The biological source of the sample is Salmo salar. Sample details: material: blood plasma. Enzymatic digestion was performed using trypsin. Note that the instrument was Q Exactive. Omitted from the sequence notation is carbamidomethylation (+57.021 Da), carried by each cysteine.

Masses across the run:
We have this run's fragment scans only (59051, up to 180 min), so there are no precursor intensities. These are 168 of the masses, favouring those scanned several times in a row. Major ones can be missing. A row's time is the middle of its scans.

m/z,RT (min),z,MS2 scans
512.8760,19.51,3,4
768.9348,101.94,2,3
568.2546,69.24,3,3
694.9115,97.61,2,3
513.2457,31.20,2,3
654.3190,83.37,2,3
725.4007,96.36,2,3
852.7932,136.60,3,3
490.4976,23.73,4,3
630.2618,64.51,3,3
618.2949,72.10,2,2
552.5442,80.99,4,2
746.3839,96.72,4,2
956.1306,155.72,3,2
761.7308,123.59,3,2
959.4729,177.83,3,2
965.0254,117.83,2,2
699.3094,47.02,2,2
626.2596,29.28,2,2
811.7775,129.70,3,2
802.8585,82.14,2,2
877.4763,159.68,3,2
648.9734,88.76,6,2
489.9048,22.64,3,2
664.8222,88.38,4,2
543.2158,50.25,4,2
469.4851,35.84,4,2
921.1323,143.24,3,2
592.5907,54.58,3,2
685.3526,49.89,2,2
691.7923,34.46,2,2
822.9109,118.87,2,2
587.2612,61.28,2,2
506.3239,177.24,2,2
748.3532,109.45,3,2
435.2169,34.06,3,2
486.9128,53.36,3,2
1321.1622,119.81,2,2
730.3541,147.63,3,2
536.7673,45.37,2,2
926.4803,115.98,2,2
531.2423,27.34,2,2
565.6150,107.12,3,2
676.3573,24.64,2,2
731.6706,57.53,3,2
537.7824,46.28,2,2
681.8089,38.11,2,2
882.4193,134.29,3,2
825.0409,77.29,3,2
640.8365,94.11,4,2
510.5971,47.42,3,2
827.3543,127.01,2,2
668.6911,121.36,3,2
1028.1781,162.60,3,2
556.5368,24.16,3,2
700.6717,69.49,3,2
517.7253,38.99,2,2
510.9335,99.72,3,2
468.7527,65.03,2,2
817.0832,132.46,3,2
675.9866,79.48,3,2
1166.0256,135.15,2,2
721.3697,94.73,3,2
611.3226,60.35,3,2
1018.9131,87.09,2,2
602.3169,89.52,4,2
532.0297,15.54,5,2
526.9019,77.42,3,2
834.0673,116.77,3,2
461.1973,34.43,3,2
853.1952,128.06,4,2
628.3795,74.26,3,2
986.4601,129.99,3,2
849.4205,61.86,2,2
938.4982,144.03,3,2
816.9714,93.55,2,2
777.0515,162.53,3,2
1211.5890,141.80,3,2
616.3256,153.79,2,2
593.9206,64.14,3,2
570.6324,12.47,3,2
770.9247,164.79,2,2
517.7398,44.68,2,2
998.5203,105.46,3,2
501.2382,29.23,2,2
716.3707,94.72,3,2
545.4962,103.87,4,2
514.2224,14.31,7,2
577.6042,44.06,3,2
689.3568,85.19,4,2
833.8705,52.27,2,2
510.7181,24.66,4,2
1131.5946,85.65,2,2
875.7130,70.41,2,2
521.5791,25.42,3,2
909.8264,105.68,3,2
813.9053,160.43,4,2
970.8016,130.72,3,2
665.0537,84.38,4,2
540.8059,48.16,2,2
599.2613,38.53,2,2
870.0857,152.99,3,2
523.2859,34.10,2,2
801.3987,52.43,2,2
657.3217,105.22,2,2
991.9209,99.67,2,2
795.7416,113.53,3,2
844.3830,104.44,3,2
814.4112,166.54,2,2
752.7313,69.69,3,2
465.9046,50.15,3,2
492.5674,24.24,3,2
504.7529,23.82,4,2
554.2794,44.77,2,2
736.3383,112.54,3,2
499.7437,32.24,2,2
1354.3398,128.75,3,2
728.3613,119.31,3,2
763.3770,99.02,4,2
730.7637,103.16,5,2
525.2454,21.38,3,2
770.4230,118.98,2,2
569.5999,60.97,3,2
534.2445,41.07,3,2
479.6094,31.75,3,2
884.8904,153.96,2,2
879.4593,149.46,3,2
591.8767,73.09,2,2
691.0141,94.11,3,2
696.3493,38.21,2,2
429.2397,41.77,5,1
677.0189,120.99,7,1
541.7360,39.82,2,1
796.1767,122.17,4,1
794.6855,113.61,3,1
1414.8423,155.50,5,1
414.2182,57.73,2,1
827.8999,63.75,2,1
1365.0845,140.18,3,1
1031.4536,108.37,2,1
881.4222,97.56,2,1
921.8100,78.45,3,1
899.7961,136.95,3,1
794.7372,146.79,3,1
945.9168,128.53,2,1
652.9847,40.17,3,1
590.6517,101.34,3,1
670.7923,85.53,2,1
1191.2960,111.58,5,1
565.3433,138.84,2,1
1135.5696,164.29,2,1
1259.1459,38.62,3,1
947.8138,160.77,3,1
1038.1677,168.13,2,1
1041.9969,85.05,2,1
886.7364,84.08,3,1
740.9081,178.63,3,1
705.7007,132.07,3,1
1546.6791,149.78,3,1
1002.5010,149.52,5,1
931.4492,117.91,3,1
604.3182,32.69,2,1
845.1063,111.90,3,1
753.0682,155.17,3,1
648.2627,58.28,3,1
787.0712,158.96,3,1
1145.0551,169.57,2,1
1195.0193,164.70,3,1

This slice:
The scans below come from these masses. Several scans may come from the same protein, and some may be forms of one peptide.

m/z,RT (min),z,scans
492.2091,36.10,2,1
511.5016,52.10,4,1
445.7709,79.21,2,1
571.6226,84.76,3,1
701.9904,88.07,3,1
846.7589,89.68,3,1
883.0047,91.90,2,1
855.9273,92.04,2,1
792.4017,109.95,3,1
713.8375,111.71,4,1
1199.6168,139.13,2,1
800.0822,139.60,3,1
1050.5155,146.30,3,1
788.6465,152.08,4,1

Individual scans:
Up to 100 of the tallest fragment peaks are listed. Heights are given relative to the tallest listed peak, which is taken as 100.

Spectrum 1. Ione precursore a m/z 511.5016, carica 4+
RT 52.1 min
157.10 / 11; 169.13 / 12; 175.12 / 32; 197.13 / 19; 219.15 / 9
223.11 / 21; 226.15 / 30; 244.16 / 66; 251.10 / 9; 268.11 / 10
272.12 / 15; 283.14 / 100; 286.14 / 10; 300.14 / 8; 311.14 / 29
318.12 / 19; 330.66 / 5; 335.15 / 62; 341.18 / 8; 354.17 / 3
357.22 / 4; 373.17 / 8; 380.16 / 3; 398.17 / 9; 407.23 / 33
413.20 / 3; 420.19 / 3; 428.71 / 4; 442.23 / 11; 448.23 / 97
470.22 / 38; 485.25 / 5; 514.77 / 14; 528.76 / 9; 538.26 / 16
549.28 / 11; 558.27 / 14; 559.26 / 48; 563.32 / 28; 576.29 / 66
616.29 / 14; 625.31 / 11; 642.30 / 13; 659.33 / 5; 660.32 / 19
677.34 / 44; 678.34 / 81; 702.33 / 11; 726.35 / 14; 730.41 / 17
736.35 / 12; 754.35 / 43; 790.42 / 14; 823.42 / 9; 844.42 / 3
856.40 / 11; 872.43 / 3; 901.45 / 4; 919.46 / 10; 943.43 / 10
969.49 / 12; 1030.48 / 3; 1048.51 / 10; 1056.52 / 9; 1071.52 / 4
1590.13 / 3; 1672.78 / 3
Plausible peptides:
  FYSPKEDKEELTQICR | 99%
Fragment annotation: 175.12: y1; 223.11: int(YS-CO); 226.15: int(PK); 251.10: int(YS); 283.14: a2; 311.14: b2; 318.12: y2-NH3; 330.66: y5-NH3(2+); 335.15: y2; 373.17: int(KED); 380.16: b3-H2O; 398.17: b3; 442.23: int(SPKE); 448.23: y3; 470.22: int(PKED); 549.28: y13(3+); 559.26: y4-NH3; 576.29: y4; 659.33: y5-H2O; 677.34: y5; 702.33: y11-NH3(2+); 790.42: y6; 823.42: y13(2+); 901.45: y7-H2O; 919.46: y7; 1048.51: y8

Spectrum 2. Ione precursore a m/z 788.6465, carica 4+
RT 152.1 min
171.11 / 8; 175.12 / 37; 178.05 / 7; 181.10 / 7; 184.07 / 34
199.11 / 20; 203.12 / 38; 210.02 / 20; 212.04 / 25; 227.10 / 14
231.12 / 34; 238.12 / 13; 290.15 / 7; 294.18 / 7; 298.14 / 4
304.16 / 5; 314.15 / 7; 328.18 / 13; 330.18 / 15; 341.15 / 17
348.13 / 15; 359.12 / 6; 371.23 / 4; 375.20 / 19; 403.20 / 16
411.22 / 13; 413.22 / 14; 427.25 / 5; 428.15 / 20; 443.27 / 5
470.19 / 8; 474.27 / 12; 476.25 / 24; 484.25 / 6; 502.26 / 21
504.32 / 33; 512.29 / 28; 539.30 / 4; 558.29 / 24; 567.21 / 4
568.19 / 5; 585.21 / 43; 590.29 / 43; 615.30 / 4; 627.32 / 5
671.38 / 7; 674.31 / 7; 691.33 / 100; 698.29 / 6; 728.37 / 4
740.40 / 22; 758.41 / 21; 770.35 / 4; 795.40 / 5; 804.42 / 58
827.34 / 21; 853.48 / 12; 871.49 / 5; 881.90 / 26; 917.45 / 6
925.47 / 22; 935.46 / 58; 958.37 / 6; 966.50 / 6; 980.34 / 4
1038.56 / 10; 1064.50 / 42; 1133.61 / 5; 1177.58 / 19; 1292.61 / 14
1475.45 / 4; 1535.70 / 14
Plausible peptides:
  MVVLDISLP[Oxidation]TGFVPENEDLEMLTNSVDR picked at isotope +2 | 50%
  MVVLDISLPTGFVP[Oxidation]ENEDLEMLTNSVDR picked at isotope +2 | 50%
Localization is not certain.
Fragment annotation under the best match: 175.12: y1; 199.11: int(PE-CO); 203.12: a2; 227.10: int(PE); 231.12: b2; 290.15: y2; 304.16: int(GFV); 328.18: int(VLD); 330.18: b3; 341.15: int(PEN); 359.12: int(NED); 443.27: b4; 470.19: int(PENE); 476.25: y4; 558.29: b5; 585.21: int(PENED); 590.29: y5; 671.38: b6; 674.31: y6-NH3; 691.33: y6; 698.29: int(PENEDL); 740.40: b7-H2O; 758.41: b7; 804.42: y7; 853.48: b8-H2O; 871.49: b8; 917.45: y8-H2O; 935.46: y8; 1064.50: y9; 1177.58: y10; 1292.61: y11; 1535.70: y13

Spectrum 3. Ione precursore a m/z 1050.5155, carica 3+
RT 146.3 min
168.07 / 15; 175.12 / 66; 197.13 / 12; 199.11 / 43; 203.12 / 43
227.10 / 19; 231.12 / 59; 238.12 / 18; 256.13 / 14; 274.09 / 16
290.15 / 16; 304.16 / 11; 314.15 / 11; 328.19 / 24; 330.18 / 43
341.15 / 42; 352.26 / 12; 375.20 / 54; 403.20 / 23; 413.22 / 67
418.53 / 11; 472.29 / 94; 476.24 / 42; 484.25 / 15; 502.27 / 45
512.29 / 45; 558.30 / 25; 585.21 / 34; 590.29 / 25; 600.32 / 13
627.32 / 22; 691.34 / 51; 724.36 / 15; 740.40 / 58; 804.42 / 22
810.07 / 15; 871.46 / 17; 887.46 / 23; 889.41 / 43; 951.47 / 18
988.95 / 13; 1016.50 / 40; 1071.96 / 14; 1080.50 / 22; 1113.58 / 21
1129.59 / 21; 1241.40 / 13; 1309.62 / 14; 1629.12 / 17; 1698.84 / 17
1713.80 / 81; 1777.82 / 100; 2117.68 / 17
Plausible peptides:
  MVVLDISLPTGFVPENEDLEM[Oxidation]LTNSVDR | 90%
Fragment annotation: 175.12: y1; 203.12: a2; 231.12: b2; 238.12: int(PTG-H2O); 256.13: int(PTG); 290.15: y2; 304.16: int(GFV); 328.19: int(VLD); 330.18: b3; 341.15: int(PEN); 403.20: int(PTGF); 476.24: y4; 502.27: int(PTGFV); 558.30: b5; 590.29: y5; 691.34: y6; 740.40: b7-H2O; 804.42: y7; 887.46: y8-CH4SO; 889.41: y15(2+); 951.47: y8; 1016.50: y9-CH4SO; 1080.50: y9; 1129.59: y10-CH4SO; 1777.82: y15

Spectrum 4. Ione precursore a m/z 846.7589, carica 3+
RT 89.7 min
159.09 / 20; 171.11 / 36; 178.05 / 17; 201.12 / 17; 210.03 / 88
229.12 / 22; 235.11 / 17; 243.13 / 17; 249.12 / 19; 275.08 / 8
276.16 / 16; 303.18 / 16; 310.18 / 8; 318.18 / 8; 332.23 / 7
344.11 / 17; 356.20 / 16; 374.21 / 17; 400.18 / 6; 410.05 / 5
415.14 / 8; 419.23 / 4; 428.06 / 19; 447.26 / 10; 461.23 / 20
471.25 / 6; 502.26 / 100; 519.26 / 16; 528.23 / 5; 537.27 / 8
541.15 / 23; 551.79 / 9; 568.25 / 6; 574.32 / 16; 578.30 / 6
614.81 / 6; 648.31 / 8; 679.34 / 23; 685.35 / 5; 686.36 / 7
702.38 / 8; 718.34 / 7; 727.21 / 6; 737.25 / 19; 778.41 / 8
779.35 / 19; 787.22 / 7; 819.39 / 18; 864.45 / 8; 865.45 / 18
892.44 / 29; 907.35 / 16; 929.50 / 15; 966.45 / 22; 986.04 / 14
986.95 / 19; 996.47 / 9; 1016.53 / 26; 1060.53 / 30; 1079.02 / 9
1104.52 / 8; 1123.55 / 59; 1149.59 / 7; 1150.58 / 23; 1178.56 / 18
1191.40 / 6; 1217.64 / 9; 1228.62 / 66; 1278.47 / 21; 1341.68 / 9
Plausible peptides:
  VAFTPGVAEGHMLPDGGSLQLGQEK | 90%
Fragment annotation: 171.11: b2; 318.18: b3; 419.23: b4; 461.23: y4; 574.32: y5; 614.81: y12(2+); 685.35: y6-NH3; 702.38: y6; 1016.53: y10; 1060.53: y21(2+); 1123.55: b23-NH3(2+); 1228.62: y12; 1341.68: y13

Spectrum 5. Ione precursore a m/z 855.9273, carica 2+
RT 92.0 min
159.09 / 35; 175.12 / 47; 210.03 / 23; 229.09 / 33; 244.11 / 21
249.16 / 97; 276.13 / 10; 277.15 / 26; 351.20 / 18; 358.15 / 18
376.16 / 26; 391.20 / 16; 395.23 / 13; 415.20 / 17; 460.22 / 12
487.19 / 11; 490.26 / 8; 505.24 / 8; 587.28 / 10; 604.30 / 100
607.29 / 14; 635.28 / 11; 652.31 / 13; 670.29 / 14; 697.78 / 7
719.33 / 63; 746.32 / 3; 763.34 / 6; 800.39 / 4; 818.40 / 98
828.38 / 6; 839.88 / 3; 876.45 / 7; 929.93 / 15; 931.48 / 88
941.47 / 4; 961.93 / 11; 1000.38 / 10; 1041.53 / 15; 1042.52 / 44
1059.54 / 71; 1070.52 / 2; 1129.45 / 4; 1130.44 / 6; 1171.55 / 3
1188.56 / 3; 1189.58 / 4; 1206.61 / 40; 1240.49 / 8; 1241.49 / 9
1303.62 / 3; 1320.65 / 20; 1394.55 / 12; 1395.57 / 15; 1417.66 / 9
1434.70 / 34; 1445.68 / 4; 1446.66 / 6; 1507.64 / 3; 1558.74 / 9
Plausible peptides:
  YINNFQIVDNLSDR | 99%
Fragment annotation: 175.12: y1; 229.09: int(NN); 249.16: a2; 276.13: int(FQ); 277.15: b2; 376.16: int(NNF); 391.20: b3; 490.26: y4; 505.24: b4; 587.28: y5-NH3; 604.30: y5; 635.28: b5-NH3; 652.31: b5; 719.33: y6; 763.34: b6-NH3; 800.39: y7-H2O; 818.40: y7; 931.48: y8; 1041.53: y9-H2O; 1042.52: y9-NH3; 1059.54: y9; 1189.58: y10-NH3; 1206.61: y10; 1303.62: y11-NH3; 1320.65: y11; 1417.66: y12-NH3; 1434.70: y12

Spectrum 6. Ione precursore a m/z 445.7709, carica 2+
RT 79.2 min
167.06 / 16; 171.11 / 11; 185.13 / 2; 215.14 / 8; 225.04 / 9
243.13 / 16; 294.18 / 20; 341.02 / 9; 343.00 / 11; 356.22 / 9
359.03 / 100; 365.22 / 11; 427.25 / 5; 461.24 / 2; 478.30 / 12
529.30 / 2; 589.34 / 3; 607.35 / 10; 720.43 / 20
Plausible peptides:
  AVLELAFK | 99%
Fragment annotation: 171.11: b2; 294.18: y2; 356.22: int(LEL); 365.22: y3; 427.25: int(LELA); 461.24: int(ELAF); 478.30: y4; 589.34: y5-H2O; 607.35: y5; 720.43: y6

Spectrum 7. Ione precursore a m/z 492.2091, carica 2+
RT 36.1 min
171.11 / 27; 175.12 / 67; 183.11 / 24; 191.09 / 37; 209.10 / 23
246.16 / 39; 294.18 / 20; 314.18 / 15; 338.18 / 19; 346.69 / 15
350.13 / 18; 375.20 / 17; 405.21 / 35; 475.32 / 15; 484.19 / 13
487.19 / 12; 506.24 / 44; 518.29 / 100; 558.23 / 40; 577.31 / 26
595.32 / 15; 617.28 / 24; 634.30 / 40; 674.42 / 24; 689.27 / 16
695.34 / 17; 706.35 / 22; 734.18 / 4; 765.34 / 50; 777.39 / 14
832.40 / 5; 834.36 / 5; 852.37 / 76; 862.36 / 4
Plausible peptides:
  MSMQMEAR | 99%
Fragment annotation: 175.12: y1; 191.09: a2; 246.16: y2; 375.20: y3; 506.24: y4; 634.30: y5; 765.34: y6; 834.36: y7-H2O; 852.37: y7

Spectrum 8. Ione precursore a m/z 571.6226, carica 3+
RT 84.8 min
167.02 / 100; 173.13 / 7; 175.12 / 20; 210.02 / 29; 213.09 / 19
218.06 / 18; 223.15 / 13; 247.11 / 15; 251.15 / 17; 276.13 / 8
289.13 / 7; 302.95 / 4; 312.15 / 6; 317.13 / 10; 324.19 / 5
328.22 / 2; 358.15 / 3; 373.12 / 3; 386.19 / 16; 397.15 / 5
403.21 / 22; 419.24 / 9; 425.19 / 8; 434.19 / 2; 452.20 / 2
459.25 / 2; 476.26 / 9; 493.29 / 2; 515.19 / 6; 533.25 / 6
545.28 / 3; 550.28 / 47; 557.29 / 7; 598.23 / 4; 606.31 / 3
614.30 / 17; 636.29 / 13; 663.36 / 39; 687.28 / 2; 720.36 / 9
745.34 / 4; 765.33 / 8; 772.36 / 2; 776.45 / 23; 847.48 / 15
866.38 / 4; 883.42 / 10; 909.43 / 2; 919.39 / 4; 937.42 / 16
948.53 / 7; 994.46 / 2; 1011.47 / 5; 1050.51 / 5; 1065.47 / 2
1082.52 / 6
Plausible peptides:
  HLPAGCETALLFPMR | 99%
Fragment annotation: 175.12: y1; 218.06: int(GC); 223.15: a2; 251.15: b2; 289.13: y2-NH3; 386.19: y3-NH3; 403.21: y3; 419.24: b4; 476.26: b5; 515.19: int(PAGCE); 533.25: y4-NH3; 550.28: y4; 636.29: b6; 663.36: y5; 765.33: b7; 776.45: y6; 847.48: y7; 866.38: b8; 937.42: b9; 948.53: y8

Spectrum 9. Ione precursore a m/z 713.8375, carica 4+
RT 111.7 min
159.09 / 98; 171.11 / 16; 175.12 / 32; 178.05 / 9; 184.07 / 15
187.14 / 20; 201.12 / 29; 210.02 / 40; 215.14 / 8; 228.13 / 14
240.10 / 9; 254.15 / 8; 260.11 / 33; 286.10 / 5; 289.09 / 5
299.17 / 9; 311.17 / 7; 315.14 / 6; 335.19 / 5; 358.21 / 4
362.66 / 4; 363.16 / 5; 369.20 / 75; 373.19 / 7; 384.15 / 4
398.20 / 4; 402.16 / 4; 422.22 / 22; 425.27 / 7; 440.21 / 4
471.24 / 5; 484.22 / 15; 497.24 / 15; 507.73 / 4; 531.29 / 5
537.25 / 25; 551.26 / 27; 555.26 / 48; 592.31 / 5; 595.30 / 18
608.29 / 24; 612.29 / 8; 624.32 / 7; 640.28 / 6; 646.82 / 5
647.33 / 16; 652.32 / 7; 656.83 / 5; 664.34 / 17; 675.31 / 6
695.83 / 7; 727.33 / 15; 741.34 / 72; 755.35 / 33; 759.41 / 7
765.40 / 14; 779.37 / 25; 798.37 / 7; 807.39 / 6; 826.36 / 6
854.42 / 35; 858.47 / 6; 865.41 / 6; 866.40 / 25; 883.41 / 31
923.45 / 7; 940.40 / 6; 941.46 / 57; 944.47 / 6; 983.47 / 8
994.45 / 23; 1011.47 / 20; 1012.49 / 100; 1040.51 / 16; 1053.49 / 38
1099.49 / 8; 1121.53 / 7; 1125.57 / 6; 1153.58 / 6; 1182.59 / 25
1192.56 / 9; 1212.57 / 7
Plausible peptides:
  GGIWTHICGAWSSEQGIASLWADGHR | 99%
Fragment annotation: 159.09: immonium W; 171.11: int(GI); 175.12: y1; 201.12: int(SL); 228.13: b3; 289.09: int(CGA); 299.17: int(QGI); 362.66: y6-NH3(2+); 369.20: y3; 402.16: int(SEQG); 471.24: y8(2+); 484.22: y4; 537.25: y5-H2O; 555.26: y5; 624.32: a6; 646.82: y12-H2O(2+); 647.33: y12-NH3(2+); 652.32: b6; 741.34: y6; 755.35: y14-NH3(2+); 765.40: b7; 798.37: y15-H2O(2+); 807.39: y15(2+); 854.42: y7; 923.45: y8-H2O; 941.46: y8; 1012.49: y9; 1053.49: b10; 1125.57: y10; 1182.59: y11

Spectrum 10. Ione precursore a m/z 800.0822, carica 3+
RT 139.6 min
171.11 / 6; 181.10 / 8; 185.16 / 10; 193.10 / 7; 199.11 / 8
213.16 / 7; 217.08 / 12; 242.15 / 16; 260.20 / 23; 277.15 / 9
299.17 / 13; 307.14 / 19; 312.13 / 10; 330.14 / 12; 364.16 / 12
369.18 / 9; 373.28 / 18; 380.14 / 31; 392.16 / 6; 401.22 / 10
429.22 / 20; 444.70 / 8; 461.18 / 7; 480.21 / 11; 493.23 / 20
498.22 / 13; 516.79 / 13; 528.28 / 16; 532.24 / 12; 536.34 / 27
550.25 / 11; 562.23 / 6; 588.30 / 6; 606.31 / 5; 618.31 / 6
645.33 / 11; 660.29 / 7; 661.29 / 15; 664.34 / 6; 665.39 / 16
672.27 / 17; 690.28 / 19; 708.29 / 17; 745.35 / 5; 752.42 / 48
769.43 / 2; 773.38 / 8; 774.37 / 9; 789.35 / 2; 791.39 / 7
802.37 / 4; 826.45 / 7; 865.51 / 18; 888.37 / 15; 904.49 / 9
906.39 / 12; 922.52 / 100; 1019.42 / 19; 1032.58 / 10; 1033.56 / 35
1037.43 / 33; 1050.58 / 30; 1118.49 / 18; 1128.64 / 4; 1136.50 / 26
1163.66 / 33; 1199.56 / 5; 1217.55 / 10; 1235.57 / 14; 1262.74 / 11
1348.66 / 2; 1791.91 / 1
Plausible peptides:
  GGGYGSTQPTMVVLQGLSEYLIK | 99%
Fragment annotation: 171.11: int(GL); 181.10: int(PT-H2O); 185.16: int(VL-CO); 199.11: int(PT); 213.16: int(VL); 217.08: int(SE); 242.15: int(LQ); 260.20: y2; 277.15: int(YL); 299.17: int(LQG); 330.14: int(PTM); 364.16: a5; 373.28: y3; 380.14: int(SEY); 392.16: b5; 429.22: int(PTMV); 461.18: b6-H2O; 493.23: int(LSEY); 516.79: y9-H2O(2+); 528.28: int(PTMVV); 536.34: y4; 562.23: b7-H2O; 665.39: y5; 690.28: b8-H2O; 708.29: b8; 752.42: y6; 865.51: y7; 888.37: b10-H2O; 906.39: b10; 922.52: y8; 1019.42: b11-H2O; 1032.58: y9-H2O; 1033.56: y9-NH3; 1037.43: b11; 1050.58: y9; 1118.49: b12-H2O; 1136.50: b12; 1163.66: y10; 1217.55: b13-H2O; 1235.57: b13; 1262.74: y11; 1348.66: b14

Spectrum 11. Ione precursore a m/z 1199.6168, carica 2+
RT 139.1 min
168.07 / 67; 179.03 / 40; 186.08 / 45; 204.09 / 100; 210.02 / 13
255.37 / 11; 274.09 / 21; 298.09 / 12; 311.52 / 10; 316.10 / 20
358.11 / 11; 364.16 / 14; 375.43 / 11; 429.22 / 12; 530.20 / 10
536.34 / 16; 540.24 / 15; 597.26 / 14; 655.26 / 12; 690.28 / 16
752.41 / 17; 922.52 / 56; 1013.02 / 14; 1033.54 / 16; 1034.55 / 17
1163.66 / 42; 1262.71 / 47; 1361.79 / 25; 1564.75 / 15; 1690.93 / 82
The same neutral mass as scan 10, in a different charge state and at about the same time. Recurring here: scan 10's y4, y6, y8, y10 and y11.
Plausible peptides:
  GGGYGSTQPTMVVLQGLSEYLIK | 90%
Fragment annotation: 536.34: y4; 690.28: b8-H2O; 752.41: y6; 922.52: y8; 1033.54: y9-NH3; 1163.66: y10; 1262.71: y11; 1361.79: y12; 1690.93: y15

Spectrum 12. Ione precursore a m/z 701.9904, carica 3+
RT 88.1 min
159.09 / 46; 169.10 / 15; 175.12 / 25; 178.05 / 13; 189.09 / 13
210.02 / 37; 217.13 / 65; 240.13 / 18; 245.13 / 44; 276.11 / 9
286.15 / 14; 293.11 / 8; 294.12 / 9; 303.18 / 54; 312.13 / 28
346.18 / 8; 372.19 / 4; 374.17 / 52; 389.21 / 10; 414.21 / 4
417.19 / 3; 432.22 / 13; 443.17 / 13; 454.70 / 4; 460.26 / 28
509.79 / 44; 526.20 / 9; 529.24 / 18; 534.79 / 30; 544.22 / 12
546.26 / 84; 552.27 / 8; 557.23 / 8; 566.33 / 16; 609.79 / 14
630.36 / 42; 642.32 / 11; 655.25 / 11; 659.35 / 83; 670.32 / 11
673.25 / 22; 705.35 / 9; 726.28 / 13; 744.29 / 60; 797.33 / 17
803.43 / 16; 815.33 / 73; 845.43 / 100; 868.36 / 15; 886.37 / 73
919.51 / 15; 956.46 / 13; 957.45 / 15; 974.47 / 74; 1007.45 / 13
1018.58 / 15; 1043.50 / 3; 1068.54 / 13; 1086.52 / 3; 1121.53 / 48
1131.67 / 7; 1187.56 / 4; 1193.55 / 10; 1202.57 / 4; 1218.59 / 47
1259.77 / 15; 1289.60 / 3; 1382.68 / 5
Plausible peptides:
  SSHMTEAAAPFEWLNEQR | 99%
Fragment annotation: 159.09: immonium W; 169.10: int(AP); 175.12: y1; 217.13: int(PF-CO); 240.13: int(AAP); 245.13: int(PF); 286.15: y2-NH3; 294.12: b3-H2O; 303.18: y2; 312.13: b3; 374.17: int(PFE); 414.21: y3-H2O; 443.17: b4; 526.20: b5-H2O; 529.24: y4-NH3; 544.22: b5; 546.26: y4; 609.79: y9(2+); 642.32: y5-NH3; 655.25: b6-H2O; 659.35: y5; 726.28: b7-H2O; 744.29: b7; 797.33: b8-H2O; 815.33: b8; 845.43: y6; 868.36: b9-H2O; 886.37: b9; 956.46: y7-H2O; 957.45: y7-NH3; 974.47: y7; 1121.53: y8; 1218.59: y9

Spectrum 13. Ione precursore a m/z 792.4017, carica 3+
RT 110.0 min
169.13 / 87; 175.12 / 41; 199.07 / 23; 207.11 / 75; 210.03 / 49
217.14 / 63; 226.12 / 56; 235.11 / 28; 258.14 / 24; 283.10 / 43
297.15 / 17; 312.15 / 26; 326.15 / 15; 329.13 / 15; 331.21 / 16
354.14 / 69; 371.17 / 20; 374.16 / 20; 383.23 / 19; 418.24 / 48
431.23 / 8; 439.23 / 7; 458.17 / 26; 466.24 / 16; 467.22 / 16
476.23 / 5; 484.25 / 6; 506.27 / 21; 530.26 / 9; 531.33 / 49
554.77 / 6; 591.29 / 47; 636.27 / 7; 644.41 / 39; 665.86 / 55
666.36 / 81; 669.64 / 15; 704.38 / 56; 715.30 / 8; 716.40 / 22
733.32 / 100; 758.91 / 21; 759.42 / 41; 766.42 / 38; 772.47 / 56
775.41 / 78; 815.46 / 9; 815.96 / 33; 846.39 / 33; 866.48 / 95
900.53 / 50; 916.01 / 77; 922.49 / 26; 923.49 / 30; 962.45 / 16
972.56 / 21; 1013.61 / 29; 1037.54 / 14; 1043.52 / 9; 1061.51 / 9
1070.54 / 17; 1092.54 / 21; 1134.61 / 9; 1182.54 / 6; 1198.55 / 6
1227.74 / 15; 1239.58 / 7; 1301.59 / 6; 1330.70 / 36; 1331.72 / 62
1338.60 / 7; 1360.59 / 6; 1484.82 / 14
Plausible peptides:
  YAGNSGDSHQETLLQQLLTAAR picked at isotope +2 | 80%
  YAGN[Deamidated]SGDSHQETLLQQLLTAAR picked at isotope +1 | 5%
Either deamidation, or the instrument picked a heavier isotope.
Fragment annotation under the best match: 175.12: y1; 207.11: a2; 235.11: b2; 418.24: y4; 531.33: y5; 644.41: y6; 772.47: y7; 900.53: y8; 1013.61: y9; 1227.74: y11; 1360.59: b13; 1484.82: y13

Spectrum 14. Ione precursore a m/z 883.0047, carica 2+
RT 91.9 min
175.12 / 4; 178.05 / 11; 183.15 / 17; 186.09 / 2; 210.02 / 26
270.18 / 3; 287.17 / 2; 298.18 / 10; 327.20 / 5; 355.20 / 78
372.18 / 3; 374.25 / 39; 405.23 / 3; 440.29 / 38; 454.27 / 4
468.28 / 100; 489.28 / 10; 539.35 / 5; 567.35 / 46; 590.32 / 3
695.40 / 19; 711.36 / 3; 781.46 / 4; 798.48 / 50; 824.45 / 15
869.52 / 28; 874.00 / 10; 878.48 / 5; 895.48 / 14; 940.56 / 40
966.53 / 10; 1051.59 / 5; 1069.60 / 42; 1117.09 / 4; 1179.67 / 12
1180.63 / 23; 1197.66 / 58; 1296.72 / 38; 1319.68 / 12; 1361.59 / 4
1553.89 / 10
Plausible peptides: no peptide assigned

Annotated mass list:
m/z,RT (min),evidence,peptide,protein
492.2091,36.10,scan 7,MSMQMEAR,Pentraxin-related protein PTX3 (A0A1S3T2H8)
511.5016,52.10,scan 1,FYSPKEDKEELTQICR,Venom factor isoform X1 (A0ABM3DZ83)
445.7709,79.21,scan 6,AVLELAFK,Pentraxin-related protein PTX3 (A0A1S3T2H8)
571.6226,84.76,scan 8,HLPAGCETALLFPMR,Pentraxin-related protein PTX3 (A0A1S3T2H8)
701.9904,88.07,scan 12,SSHMTEAAAPFEWLNEQR,Venom factor isoform X1 (A0ABM3DZ83)
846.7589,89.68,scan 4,VAFTPGVAEGHMLPDGGSLQLGQEK,Pentraxin-related protein PTX3 (A0A1S3T2H8)
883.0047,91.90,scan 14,unlabelled,-
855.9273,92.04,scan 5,YINNFQIVDNLSDR,Venom factor isoform X1 (A0ABM3DZ83)
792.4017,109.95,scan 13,YAGNSGDSHQETLLQQLLTAAR picked at isotope +2 (uncertain),Pentraxin-related protein PTX3 (A0A1S3T2H8)
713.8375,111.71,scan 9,GGIWTHICGAWSSEQGIASLWADGHR,Pentraxin-related protein PTX3 (A0A1S3T2H8)
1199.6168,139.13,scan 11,GGGYGSTQPTMVVLQGLSEYLIK,Venom factor isoform X1 (A0ABM3DZ83)
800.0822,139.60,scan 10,GGGYGSTQPTMVVLQGLSEYLIK,Venom factor isoform X1 (A0ABM3DZ83)
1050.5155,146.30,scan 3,MVVLDISLPTGFVPENEDLEM[Oxidation]LTNSVDR,Venom factor isoform X1 (A0ABM3DZ83)
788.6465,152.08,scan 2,MVVLDISLP[Oxidation]TGFVPENEDLEMLTNSVDR picked at isotope +2 (site uncertain),Venom factor isoform X1 (A0ABM3DZ83)

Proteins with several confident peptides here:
- Scans 1, 2, 3, 5, 10, 11 and 12: 5 peptides of Venom factor isoform X1 (LOC106592053, A0ABM3DZ83). These scans cover residues 1350-1367, 1370-1392, 1506-1547 and 1598-1613 of its 1774 residues.
- Scans 4, 6, 7, 8, 9 and 13: 6 peptides of Pentraxin-related protein PTX3 (LOC106613249, A0A1S3T2H8). These scans cover residues 122-129, 148-169, 221-228, 234-248 and 324-374 of its 457 residues.